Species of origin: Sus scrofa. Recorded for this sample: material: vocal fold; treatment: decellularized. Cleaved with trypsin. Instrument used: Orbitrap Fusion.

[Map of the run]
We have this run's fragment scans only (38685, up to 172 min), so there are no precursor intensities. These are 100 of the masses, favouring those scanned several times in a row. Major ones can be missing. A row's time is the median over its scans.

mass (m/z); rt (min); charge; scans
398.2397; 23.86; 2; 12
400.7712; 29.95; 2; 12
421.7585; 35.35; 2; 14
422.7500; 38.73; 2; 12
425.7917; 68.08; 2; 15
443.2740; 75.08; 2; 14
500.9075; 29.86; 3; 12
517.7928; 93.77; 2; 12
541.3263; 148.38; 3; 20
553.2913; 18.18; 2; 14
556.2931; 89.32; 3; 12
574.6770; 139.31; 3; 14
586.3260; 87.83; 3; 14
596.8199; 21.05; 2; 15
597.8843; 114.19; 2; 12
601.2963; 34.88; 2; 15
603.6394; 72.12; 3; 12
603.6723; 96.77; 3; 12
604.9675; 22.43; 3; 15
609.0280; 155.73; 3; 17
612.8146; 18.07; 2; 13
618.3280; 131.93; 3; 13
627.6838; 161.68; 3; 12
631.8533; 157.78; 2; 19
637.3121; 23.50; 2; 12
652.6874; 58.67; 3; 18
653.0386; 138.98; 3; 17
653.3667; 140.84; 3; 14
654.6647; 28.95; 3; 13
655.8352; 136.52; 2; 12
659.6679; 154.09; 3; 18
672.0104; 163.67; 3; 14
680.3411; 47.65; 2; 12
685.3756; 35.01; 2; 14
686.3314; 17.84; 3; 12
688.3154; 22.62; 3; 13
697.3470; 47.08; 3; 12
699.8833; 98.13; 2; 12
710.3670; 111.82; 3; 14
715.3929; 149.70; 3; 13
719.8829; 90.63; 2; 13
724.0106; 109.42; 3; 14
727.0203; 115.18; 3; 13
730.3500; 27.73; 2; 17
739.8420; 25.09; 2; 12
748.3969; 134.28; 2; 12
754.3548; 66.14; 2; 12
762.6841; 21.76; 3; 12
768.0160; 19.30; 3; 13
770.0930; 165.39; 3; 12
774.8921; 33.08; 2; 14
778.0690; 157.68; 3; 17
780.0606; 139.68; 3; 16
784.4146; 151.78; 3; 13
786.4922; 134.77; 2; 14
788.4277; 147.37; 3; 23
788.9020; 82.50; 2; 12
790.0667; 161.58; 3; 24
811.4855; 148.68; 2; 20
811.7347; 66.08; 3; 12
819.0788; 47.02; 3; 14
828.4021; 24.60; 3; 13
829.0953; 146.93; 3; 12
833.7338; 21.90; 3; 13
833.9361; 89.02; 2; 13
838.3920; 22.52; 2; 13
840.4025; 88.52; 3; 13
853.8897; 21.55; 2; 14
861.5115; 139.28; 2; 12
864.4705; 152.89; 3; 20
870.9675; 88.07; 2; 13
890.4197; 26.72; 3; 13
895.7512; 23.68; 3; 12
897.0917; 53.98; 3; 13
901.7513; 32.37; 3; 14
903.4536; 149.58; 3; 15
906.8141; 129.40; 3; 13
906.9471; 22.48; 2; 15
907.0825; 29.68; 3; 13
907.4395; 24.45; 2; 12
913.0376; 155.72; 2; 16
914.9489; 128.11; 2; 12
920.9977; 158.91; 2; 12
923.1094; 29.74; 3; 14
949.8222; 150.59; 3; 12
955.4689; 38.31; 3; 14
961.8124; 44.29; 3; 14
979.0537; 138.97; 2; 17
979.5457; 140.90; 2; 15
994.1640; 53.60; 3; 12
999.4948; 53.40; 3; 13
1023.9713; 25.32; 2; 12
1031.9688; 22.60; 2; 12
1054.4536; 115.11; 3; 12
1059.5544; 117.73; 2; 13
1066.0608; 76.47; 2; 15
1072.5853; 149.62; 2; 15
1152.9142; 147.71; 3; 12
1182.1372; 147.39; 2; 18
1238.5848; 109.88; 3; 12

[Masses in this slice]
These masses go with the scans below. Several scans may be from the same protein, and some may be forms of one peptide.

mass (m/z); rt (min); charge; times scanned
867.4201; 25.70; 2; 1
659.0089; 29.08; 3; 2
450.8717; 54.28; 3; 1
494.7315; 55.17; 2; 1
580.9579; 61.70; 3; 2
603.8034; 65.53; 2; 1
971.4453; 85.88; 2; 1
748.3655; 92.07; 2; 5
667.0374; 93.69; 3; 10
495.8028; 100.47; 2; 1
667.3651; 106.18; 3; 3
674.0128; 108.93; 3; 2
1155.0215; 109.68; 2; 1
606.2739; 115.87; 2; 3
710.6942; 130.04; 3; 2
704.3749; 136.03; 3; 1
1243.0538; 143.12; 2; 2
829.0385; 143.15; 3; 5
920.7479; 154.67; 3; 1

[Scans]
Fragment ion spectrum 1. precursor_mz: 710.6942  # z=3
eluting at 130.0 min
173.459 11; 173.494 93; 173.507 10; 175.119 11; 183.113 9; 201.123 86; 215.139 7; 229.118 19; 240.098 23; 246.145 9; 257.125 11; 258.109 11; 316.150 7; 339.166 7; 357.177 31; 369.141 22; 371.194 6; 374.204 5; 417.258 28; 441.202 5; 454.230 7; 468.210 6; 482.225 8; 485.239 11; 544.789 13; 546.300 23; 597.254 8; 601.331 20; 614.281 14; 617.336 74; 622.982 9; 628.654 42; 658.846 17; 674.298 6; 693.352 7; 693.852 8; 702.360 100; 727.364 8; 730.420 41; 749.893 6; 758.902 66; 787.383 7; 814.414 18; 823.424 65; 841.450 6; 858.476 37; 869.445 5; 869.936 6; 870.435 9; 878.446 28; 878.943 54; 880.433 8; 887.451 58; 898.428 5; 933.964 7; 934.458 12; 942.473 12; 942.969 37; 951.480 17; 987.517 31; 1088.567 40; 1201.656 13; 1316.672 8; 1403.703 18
What each peak is: -
Interpretation: no reliable match

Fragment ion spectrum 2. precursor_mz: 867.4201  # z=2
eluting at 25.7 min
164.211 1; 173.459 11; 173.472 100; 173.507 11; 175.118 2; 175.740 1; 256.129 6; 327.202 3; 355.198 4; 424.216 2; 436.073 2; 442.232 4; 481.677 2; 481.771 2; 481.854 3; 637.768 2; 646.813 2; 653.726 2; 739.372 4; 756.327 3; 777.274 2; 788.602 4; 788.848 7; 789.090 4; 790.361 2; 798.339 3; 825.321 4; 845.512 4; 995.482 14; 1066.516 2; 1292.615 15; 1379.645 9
What each peak is: 256.129: b3 | 327.202: a4 | 355.198: b4 | 424.216: b5-H2O | 442.232: b5 | 646.813: y12++ | 739.372: b8 | 995.482: y9 | 1066.516: y10 | 1292.615: y12 | 1379.645: y13
Interpretation: SPAVSPEAPPAEQDPNK 90%
Source protein: Ribosome-binding protein 1 (A0A8D0NW26)

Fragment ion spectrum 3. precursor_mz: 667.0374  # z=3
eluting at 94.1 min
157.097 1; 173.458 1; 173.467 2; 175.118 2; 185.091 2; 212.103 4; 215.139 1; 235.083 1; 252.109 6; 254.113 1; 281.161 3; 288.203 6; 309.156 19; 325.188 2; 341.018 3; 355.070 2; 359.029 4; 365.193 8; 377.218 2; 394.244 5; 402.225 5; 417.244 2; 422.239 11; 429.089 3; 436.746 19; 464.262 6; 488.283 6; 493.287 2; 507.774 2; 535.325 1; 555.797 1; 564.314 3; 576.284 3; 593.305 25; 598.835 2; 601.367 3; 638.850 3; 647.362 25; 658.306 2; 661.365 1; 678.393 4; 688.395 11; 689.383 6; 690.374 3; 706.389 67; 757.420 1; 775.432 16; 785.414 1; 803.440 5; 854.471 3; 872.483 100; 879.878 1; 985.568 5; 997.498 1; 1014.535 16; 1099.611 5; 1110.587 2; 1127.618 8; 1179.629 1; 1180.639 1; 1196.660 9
What each peak is: 157.097: int. PS-CO | 175.118: y1 | 185.091: int. PS | 212.103: int. PN | 235.083: b2-NH3 | 252.109: b2 | 288.203: y2 | 309.156: int. PPN | 325.188: int. PNL | 365.193: b3 | 402.225: b7++ | 417.244: y3 | 422.239: int. IPPN | 436.746: y8++ | 464.262: b4 | 488.283: y4 | 493.287: y9++ | 507.774: b9++ | 555.797: b10-NH3++ | 564.314: b10++ | 576.284: b5-NH3 | 593.305: b5 | 598.835: y11++ | 601.367: y5 | 638.850: y12-NH3++ | 647.362: y12++ | 661.365: precursor-NH3+++ | 678.393: a6 | 688.395: y6 | 706.389: b6 | 757.420: y7-H2O | 775.432: y7 | 803.440: b7 | 854.471: y8-H2O | 872.483: y8 | 985.568: y9 | 1014.535: b9 | 1099.611: y10 | 1110.587: b10-NH3 | 1127.618: b10 | 1179.629: y11-NH3 | 1180.639: y11-NH3 isotope | 1196.660: y11
Interpretation: NHLVEIPPNLPSSLAELR 99%
Source protein: Biglycan (A0A480XDR9)

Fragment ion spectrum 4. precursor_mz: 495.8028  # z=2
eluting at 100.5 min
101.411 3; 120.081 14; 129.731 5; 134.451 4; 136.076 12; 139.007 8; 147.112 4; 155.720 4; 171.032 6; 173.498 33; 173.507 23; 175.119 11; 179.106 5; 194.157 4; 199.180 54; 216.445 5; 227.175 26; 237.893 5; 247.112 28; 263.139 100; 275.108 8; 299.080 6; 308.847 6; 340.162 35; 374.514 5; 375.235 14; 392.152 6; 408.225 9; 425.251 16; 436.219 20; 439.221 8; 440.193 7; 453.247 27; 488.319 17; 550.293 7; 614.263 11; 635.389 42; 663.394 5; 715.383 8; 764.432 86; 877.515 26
What each peak is: 120.081: imm(F) | 175.119: y1 | 199.180: a2 | 227.175: b2 | 375.235: y3 | 488.319: y4 | 635.389: y5 | 764.432: y6 | 877.515: y7
Interpretation: ILEFLSLR 90% / LLEFLSLR 10%
The sequence fits with Ile and with Leu.
Source protein: 11-beta-hydroxysteroid dehydrogenase 1 (HSD11B1, A0A4X1TH26)

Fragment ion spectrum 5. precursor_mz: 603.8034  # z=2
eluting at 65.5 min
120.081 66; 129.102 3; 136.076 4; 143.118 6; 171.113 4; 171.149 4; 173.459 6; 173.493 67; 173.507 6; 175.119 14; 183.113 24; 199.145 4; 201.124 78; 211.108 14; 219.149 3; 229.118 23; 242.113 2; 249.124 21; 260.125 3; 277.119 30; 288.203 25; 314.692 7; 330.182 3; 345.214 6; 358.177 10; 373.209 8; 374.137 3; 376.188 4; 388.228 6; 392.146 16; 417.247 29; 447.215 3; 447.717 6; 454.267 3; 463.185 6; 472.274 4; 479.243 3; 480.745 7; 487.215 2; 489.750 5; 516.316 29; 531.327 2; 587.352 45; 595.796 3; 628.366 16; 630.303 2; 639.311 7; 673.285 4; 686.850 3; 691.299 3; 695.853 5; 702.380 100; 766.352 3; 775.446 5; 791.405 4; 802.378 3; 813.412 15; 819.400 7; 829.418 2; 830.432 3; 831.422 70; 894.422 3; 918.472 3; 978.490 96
What each peak is: 120.081: imm(F) | 143.118: int. AV-CO | 171.113: int. AV | 175.119: y1 | 201.124: a2 | 211.108: b2-H2O | 229.118: b2 | 249.124: int. FE-CO | 277.119: int. FE | 288.203: y2 | 358.177: b3-H2O | 374.137: int. FED-H2O | 376.188: b3 | 392.146: int. FED | 417.247: y3 | 463.185: int. FEDA | 480.745: y8-H2O++ | 487.215: b4-H2O | 489.750: y8++ | 516.316: y4 | 587.352: y5 | 673.285: b6-H2O | 691.299: b6 | 702.380: y6 | 813.412: y7-H2O | 831.422: y7 | 978.490: y8
Interpretation: EVFEDAVEIR 99%
Source protein: Nucleolin (A0A480E602)

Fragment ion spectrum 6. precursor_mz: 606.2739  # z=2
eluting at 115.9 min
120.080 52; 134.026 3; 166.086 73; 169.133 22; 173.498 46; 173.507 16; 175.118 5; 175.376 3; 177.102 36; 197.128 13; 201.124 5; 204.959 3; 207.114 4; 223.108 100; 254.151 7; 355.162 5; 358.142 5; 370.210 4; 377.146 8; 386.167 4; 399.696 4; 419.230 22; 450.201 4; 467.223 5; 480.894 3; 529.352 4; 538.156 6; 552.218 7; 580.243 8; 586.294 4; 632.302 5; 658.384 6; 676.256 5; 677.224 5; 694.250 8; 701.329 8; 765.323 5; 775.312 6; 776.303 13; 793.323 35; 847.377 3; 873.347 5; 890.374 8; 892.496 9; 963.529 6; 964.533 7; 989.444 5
What each peak is: 120.080: imm(F) | 166.086: y1 | 169.133: int. PV-CO | 197.128: int. PV | 223.108: y2 | 254.151: int. PVG | 358.142: int. C[Carboxymethyl]PV | 370.210: b4 | 377.146: int. NDF | 386.167: int. GVND | 419.230: y4 | 467.223: b5-H2O | 580.243: y5 | 632.302: b6 | 765.323: a7 | 775.312: b7-H2O | 776.303: b7-NH3 | 793.323: b7 | 873.347: b8-NH3 | 890.374: b8 | 989.444: b9
Interpretation: VGVNDFC[Carboxymethyl]PVGF 99%
Source protein: Biglycan (A0A480XDR9)

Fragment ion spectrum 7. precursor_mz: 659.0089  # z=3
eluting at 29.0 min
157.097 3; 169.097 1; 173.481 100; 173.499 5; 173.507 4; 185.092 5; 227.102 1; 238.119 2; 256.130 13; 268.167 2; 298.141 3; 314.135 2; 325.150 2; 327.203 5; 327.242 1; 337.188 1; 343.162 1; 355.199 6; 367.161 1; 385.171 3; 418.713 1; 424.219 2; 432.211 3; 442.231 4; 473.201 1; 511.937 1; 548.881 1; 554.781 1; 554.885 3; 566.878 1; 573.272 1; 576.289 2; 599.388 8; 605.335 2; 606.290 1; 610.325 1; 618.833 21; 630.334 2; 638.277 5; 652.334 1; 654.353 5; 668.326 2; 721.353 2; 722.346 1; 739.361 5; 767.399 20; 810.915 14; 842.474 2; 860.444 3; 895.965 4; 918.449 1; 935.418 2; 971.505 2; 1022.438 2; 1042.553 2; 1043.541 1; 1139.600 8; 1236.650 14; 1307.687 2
Compared with scan 2, the neutral mass is about 241.18 Da heavier. Shared peaks include scan 2's b3, b4, b5 and b8. Moved by the same mass, divided by the ion's charge: that scan's y9 to 1236.650 (y11 here), y10 to 1307.687 (y12 here), y12++ to 767.399 (y14++ here).
What each peak is: 157.097: a2 | 169.097: int. PA | 185.092: b2 | 227.102: int. PE | 238.119: b3-H2O | 256.130: b3 | 268.167: int. PAV | 298.141: int. PEA | 314.135: int. SPE | 327.203: a4 | 337.188: b4-H2O | 355.199: b4 | 385.171: int. SPEA | 424.219: b5-H2O | 442.231: b5 | 599.388: y5 | 610.325: y11-NH3++ | 618.833: y11++ | 638.277: int. PPAEQD | 654.353: y12++ | 668.326: b7 | 721.353: b8-H2O | 739.361: b8 | 767.399: y14++ | 810.915: y15++ | 842.474: y7 | 860.444: y16++ | 895.965: y17++ | 1042.553: y9 | 1139.600: y10 | 1236.650: y11 | 1307.687: y12
Interpretation: SPAVSPEAPPAEQDPNKLK 99%
Source protein: Ribosome-binding protein 1 (A0A8D0NW26)

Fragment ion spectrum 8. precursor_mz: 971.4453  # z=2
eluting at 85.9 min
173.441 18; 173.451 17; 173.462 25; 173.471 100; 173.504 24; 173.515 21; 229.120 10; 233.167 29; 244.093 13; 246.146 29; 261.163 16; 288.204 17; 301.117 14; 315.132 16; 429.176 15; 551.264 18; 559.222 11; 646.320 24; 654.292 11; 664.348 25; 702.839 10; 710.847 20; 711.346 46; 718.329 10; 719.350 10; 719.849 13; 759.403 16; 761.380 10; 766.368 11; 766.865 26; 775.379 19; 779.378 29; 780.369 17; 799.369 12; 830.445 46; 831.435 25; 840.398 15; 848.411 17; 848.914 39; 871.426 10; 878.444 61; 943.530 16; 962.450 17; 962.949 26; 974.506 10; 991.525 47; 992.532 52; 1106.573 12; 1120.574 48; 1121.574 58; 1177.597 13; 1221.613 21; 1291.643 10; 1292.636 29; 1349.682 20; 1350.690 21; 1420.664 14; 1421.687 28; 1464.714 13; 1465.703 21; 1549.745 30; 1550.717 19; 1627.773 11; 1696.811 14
What each peak is: 244.093: b2 | 288.204: y2 | 315.132: b3 | 646.320: y5 | 759.403: y6 | 830.445: y7 | 943.530: y8 | 962.450: precursor-H2O++ | 962.949: precursor-NH3++ | 1106.573: y9 | 1221.613: y10 | 1292.636: y11 | 1349.682: y12 | 1350.690: y12 isotope | 1464.714: y13 | 1627.773: y14
Interpretation: QDAYDGADYIALNEDLR 50% / QDAYDGADYLALNEDLR 50%
The sequence fits with Ile and with Leu.
Source protein: MHC class I antigen (SLA-2, A0A0A7BZG2)

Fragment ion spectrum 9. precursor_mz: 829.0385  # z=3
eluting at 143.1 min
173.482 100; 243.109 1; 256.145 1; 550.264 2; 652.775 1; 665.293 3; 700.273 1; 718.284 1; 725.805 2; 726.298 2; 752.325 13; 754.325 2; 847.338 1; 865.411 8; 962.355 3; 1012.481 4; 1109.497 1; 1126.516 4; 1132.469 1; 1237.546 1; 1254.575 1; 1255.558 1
What each peak is: 550.264: y4 | 665.293: y5 | 718.284: int. PWSC[Carboxymethyl]SV | 752.325: y6 | 865.411: y7 | 1012.481: y8 | 1109.497: y9-NH3 | 1126.516: y9 | 1132.469: b10 | 1237.546: y10-NH3 | 1254.575: y10
Interpretation: GLPWSC[Carboxymethyl]SVEDVQNFLSDC[Carboxymethyl]TIR 90%
Source protein: Heterogeneous nuclear ribonucleoprotein F (HNRNPF, A0A4X1U2Y8)

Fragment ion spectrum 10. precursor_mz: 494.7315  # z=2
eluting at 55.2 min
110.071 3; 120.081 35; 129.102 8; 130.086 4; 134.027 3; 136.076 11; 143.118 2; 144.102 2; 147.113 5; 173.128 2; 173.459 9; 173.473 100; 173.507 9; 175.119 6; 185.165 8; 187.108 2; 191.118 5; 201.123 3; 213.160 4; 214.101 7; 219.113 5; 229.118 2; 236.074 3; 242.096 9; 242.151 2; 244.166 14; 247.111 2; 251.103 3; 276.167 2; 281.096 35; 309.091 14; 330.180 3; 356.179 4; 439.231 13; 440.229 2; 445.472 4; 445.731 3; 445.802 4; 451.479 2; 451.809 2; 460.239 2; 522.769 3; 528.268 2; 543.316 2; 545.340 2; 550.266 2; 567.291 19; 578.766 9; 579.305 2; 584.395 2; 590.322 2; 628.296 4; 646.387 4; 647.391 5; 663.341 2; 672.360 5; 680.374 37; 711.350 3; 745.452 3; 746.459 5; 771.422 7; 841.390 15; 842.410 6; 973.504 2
What each peak is: 120.081: imm(F) | 136.076: imm(Y) | 175.119: y1 | 276.167: y2 | 281.096: a2 | 309.091: b2 | 439.231: y3 | 550.266: y4-NH3 | 567.291: y4 | 663.341: y5-NH3 | 680.374: y5 | 841.390: y6
Interpretation: FC[Carboxymethyl]LQYTR 99%
Source protein: Eukaryotic translation initiation factor 3 subunit A (EIF3A, F1S4P6)

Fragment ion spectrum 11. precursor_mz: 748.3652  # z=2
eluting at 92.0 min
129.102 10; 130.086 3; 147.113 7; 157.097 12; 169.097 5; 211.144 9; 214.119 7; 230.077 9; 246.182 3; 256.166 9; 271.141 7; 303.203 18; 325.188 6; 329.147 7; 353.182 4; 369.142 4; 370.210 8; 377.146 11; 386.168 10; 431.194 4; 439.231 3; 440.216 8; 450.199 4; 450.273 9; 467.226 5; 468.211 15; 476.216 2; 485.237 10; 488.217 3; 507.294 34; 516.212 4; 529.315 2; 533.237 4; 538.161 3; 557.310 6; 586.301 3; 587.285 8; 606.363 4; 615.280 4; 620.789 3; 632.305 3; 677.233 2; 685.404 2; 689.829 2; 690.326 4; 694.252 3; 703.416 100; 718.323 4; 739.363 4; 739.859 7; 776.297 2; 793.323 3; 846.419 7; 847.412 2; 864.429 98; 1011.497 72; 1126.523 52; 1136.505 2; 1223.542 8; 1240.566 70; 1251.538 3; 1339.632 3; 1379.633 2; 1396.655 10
Compared with scan 6, this peptide measures about 284.18 Da heavier. The peaks in common include scan 6's b4, b6 and b7. Shifted by that mass: that scan's y1 to 450.273 (y4 here), y2 to 507.294 (y5 here), y4 to 703.416 (y7 here), y5 to 864.429 (y8 here).
What each peak is: 129.102: a2 | 130.086: y1-NH3 | 147.113: y1 | 157.097: b2 | 214.119: int. VN | 230.077: int. ND | 246.182: y2 | 256.166: b3 | 271.141: int. GVN | 303.203: y3 | 329.147: int. VND | 353.182: b4-NH3 | 370.210: b4 | 377.146: int. NDF | 386.168: int. GVND | 450.273: y4 | 467.226: b5-H2O | 468.211: b5-NH3 | 476.216: int. VNDF | 485.237: b5 | 507.294: y5 | 538.161: int. NDFC[Carboxymethyl] | 557.310: int. PVGFGV | 606.363: y6 | 615.280: b6-NH3 | 620.789: y11++ | 632.305: b6 | 689.829: y13-H2O++ | 690.326: y13-NH3++ | 703.416: y7 | 739.363: precursor-H2O++ | 739.859: precursor-NH3++ | 776.297: b7-NH3 | 793.323: b7 | 847.412: y8-NH3 | 864.429: y8 | 1011.497: y9 | 1126.523: y10 | 1223.542: y11-NH3 | 1240.566: y11 | 1339.632: y12 | 1379.633: y13-NH3 | 1396.655: y13
Interpretation: VGVNDFC[Carboxymethyl]PVGFGVK 99%
Source protein: Biglycan (A0A480XDR9)

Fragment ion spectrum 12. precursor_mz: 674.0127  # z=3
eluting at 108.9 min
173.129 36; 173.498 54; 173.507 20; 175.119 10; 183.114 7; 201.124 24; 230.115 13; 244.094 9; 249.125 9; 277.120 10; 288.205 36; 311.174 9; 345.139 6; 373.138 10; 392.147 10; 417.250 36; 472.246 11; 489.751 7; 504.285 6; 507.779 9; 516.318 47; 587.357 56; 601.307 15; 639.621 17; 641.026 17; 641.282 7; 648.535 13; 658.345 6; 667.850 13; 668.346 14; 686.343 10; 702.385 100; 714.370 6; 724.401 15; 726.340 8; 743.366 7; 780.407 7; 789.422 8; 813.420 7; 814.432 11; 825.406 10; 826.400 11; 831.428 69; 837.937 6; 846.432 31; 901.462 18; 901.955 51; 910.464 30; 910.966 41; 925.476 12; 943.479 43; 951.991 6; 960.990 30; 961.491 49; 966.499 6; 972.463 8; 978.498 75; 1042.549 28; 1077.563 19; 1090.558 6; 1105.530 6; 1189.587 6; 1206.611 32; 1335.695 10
Compared with scan 5, the neutral mass is about 813.42 Da heavier. Shared peaks include scan 5's y2, y3, y4, y5, y6, y7, y8 and y8++. Shifted by that mass: that scan's b2 to 1042.549 (b9 here).
What each peak is: 173.129: a2 | 175.119: y1 | 183.114: b2-H2O | 201.124: b2 | 230.115: int. TQ | 244.094: int. QD | 249.125: int. FE-CO | 277.120: int. FE | 288.205: y2 | 311.174: b3-H2O | 373.138: int. QDE | 392.147: int. FED | 417.250: y3 | 472.246: b8++ | 489.751: y8++ | 504.285: int. KEVF | 516.318: y4 | 587.357: y5 | 658.345: a6 | 667.850: y11++ | 668.346: precursor-NH3+++ | 686.343: b6 | 702.385: y6 | 724.401: y12++ | 780.407: y13-NH3++ | 813.420: y7-H2O | 814.432: b7 | 831.428: y7 | 846.432: y14++ | 901.462: y15-H2O++ | 901.955: y15-NH3++ | 910.464: y15++ | 910.966: y15++ isotope | 925.476: b8-H2O | 943.479: b8 | 951.991: y16-H2O++ | 960.990: y16++ | 961.491: y16++ isotope | 978.498: y8 | 1042.549: b9 | 1077.563: y9 | 1189.587: y10-NH3 | 1206.611: y10
Interpretation: VTQDELKEVFEDAVEIR 99%
Source protein: Nucleolin (A0A480E602)

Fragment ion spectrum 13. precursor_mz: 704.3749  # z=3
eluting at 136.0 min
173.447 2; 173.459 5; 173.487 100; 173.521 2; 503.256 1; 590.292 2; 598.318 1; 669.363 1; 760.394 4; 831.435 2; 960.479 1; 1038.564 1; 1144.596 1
What each peak is: 503.256: y4 | 590.292: y5 | 598.318: b7 | 669.363: b8 | 760.394: y7 | 831.435: y8 | 960.479: y9 | 1038.564: b12 | 1144.596: y11
Interpretation: AAAEAALAAVQALEAGLSAEQR 90%
Source protein: Carnosine synthase 1 (CARNS1, F1RUY9)

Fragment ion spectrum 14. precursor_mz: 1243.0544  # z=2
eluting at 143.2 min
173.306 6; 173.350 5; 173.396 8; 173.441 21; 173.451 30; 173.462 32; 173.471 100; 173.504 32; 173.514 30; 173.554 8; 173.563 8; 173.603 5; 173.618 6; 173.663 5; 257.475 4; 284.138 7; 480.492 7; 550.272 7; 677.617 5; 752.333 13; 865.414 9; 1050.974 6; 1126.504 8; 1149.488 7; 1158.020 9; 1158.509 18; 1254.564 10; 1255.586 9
Same neutral mass as scan 9, in a different charge state and at about the same time. Recurring here: scan 9's y4, y6, y7, y9 and y10.
What each peak is: 550.272: y4 | 752.333: y6 | 865.414: y7 | 1126.504: y9 | 1149.488: y19-NH3++ | 1158.020: y19++ | 1254.564: y10
Interpretation: GLPWSC[Carboxymethyl]SVEDVQNFLSDC[Carboxymethyl]TIR 90%
Source protein: Heterogeneous nuclear ribonucleoprotein F (HNRNPF, A0A4X1U2Y8)

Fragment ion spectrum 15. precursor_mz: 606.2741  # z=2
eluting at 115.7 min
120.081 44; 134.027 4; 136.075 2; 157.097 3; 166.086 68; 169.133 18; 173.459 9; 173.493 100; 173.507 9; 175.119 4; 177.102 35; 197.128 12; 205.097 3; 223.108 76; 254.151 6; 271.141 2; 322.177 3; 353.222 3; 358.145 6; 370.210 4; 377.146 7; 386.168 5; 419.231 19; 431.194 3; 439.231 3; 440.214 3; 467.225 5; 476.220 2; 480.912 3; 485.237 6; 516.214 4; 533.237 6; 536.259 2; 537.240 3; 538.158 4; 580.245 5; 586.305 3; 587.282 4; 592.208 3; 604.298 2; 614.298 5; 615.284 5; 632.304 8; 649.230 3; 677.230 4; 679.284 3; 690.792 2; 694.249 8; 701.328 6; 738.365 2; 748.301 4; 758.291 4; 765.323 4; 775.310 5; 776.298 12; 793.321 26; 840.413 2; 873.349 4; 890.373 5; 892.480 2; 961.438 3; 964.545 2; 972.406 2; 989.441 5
Same precursor as scan 6 and at about the same time. Recurring here: scan 6's b6, b7, b8, b9, y1, y2, y4 and y5.
What each peak is: 120.081: imm(F) | 157.097: b2 | 166.086: y1 | 169.133: int. PV-CO | 197.128: int. PV | 205.097: y2-H2O | 223.108: y2 | 254.151: int. PVG | 271.141: int. GVN | 322.177: y3 | 358.145: int. C[Carboxymethyl]PV | 370.210: b4 | 377.146: int. NDF | 386.168: int. GVND | 419.231: y4 | 467.225: b5-H2O | 485.237: b5 | 538.158: int. NDFC[Carboxymethyl] | 580.245: y5 | 614.298: b6-H2O | 615.284: b6-NH3 | 632.304: b6 | 765.323: a7 | 775.310: b7-H2O | 776.298: b7-NH3 | 793.321: b7 | 873.349: b8-NH3 | 890.373: b8 | 972.406: b9-NH3 | 989.441: b9
Interpretation: VGVNDFC[Carboxymethyl]PVGF 99%
Source protein: Biglycan (A0A480XDR9)

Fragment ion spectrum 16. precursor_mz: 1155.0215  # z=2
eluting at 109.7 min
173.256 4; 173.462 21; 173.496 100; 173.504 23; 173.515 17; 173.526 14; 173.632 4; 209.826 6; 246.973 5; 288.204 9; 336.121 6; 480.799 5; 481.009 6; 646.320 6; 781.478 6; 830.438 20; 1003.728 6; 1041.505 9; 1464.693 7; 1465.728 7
What each peak is: 288.204: y2 | 336.121: b3 | 646.320: y5 | 830.438: y7 | 1464.693: y13
Interpretation: GYDQFAYDGADYLALNEDLR 90%
Source protein: a variant or close relative of MHC class I antigen (SLA-2, A0A0A7BZG2)

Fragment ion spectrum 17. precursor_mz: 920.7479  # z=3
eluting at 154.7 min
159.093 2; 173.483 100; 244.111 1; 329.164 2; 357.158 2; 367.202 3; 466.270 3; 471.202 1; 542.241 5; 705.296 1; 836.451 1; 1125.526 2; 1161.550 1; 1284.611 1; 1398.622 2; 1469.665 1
What each peak is: 159.093: imm(W) | 329.164: a3 | 357.158: b3 | 367.202: y3 | 466.270: y4 | 471.202: b4 | 542.241: b5 | 705.296: b6 | 836.451: y8 | 1125.526: y10 | 1398.622: y13 | 1469.665: y14
Interpretation: [Acetyl]-AGWNAYIDNLMADGTC[Carboxymethyl]QDAAIVGYK 90%
Source protein: Profilin (PFN1, F1RFY1)

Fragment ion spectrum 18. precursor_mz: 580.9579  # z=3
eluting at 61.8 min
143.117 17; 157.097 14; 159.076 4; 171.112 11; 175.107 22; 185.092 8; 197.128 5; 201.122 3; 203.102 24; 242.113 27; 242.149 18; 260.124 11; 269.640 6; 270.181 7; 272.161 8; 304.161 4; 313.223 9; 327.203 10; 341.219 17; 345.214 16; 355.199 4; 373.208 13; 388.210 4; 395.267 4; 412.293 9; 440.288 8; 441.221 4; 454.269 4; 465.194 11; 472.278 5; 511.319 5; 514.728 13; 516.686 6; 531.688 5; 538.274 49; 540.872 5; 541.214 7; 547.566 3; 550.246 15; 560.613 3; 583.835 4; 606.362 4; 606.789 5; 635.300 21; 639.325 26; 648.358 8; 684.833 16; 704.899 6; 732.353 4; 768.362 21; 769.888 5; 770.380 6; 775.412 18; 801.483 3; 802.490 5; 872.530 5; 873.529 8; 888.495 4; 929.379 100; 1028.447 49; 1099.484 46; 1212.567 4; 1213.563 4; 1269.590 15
What each peak is: 143.117: int. GL-CO | 157.097: int. VG | 159.076: int. TG | 171.112: int. GL | 175.107: a2 | 185.092: b2-H2O | 203.102: b2 | 242.113: b3-H2O | 242.149: int. GLA | 260.124: b3 | 269.640: y4++ | 270.181: int. GLV | 272.161: int. TGL | 304.161: y2 | 327.203: int. GLVG | 341.219: int. VGLA | 345.214: a4 | 355.199: b4-H2O | 373.208: b4 | 441.221: y3 | 454.269: b5-H2O | 465.194: y7++ | 472.278: b5 | 514.728: y8++ | 538.274: y4 | 550.246: y9++ | 606.789: y10++ | 635.300: y11++ | 639.325: y5 | 684.833: y12++ | 768.362: y6 | 769.888: y14++ | 929.379: y7 | 1028.447: y8 | 1099.484: y9 | 1212.567: y10 | 1213.563: y10 isotope | 1269.590: y11
Interpretation: TTGLVGLAVC[Carboxymethyl]ETPHER 99%
Source protein: NADH dehydrogenase [ubiquinone] 1 alpha subcomplex subunit 5 (A0A8D0XSP9)

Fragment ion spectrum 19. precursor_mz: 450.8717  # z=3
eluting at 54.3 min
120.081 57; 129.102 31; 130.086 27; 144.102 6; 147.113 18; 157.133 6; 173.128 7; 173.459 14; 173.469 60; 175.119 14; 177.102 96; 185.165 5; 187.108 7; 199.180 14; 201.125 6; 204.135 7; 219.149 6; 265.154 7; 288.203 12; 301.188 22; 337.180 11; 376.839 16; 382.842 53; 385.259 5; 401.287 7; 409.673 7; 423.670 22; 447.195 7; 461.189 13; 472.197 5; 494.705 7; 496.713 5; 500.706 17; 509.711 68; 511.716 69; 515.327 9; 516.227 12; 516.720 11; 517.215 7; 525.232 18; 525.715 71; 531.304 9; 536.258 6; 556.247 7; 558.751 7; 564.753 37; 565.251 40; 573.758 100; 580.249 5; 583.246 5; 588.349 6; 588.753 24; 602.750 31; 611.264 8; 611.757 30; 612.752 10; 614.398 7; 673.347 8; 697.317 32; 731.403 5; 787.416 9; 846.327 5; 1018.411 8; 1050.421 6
What each peak is: -
Interpretation: unassigned

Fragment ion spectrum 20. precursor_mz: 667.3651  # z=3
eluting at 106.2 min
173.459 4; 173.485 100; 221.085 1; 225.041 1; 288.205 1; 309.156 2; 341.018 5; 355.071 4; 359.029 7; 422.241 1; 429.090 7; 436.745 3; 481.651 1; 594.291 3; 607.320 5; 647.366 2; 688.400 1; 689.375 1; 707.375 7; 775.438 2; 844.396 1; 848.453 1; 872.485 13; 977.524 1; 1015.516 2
Compared with scan 3, the neutral mass is about 0.98 Da heavier. Shared peaks include scan 3's y2, y6, y7, y8, y8++ and y12++. Shifted by that mass: that scan's b5 to 594.291, b6 to 707.375, b9 to 1015.516.
What each peak is: 288.205: y2 | 309.156: int. PPN | 422.241: int. IPPN | 436.745: y8++ | 594.291: b5 | 647.366: y12++ | 688.400: y6 | 689.375: b6-H2O | 707.375: b6 | 775.438: y7 | 872.485: y8 | 1015.516: b9
Interpretation: N[Deamidated]HLVEIPPNLPSSLAELR 85%
Source protein: Biglycan (A0A480XDR9)

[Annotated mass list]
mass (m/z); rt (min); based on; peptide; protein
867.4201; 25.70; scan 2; SPAVSPEAPPAEQDPNK; Ribosome-binding protein 1 (A0A8D0NW26)
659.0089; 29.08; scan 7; SPAVSPEAPPAEQDPNKLK; Ribosome-binding protein 1 (A0A8D0NW26)
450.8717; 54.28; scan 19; unknown; -
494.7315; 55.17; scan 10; FC[Carboxymethyl]LQYTR; EIF3A
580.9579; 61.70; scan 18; TTGLVGLAVC[Carboxymethyl]ETPHER; NADH dehydrogenase [ubiquinone] 1 alpha subcomplex subunit 5 (A0A8D0XSP9)
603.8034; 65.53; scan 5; EVFEDAVEIR; Nucleolin (A0A480E602)
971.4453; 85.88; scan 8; QDAYDGADYIALNEDLR (I or L uncertain); SLA-2
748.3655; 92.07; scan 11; VGVNDFC[Carboxymethyl]PVGFGVK; Biglycan (A0A480XDR9)
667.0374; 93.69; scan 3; NHLVEIPPNLPSSLAELR; Biglycan (A0A480XDR9)
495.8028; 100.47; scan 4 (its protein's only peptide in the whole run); ILEFLSLR; HSD11B1 (rests on one peptide)
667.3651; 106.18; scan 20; N[Deamidated]HLVEIPPNLPSSLAELR; Biglycan (A0A480XDR9)
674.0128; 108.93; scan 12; VTQDELKEVFEDAVEIR; Nucleolin (A0A480E602)
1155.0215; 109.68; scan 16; GYDQFAYDGADYLALNEDLR; a variant or close relative of SLA-2
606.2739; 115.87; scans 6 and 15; VGVNDFC[Carboxymethyl]PVGF; Biglycan (A0A480XDR9)
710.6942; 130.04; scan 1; unknown; -
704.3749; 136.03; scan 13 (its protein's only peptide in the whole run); AAAEAALAAVQALEAGLSAEQR; CARNS1 (rests on one peptide)
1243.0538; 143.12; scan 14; GLPWSC[Carboxymethyl]SVEDVQNFLSDC[Carboxymethyl]TIR; HNRNPF
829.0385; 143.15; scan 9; GLPWSC[Carboxymethyl]SVEDVQNFLSDC[Carboxymethyl]TIR; HNRNPF
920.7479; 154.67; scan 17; [Acetyl]-AGWNAYIDNLMADGTC[Carboxymethyl]QDAAIVGYK; PFN1

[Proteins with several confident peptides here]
- Scans 2 and 7: 2 peptides of Ribosome-binding protein 1 (A0A8D0NW26). These scans cover residues 1401-1419 of its 1566 residues.
- Scans 3, 6, 11, 15 and 20: 3 peptides of Biglycan (A0A480XDR9). These scans cover residues 216-233 and 383-396 of its 436 residues.
- Scans 5 and 12: 2 peptides of Nucleolin (A0A480E602). These scans cover residues 417-433 of its 794 residues.
- Scans 8 and 16: 2 peptides of MHC class I antigen (SLA-2, A0A0A7BZG2) or of its close relatives.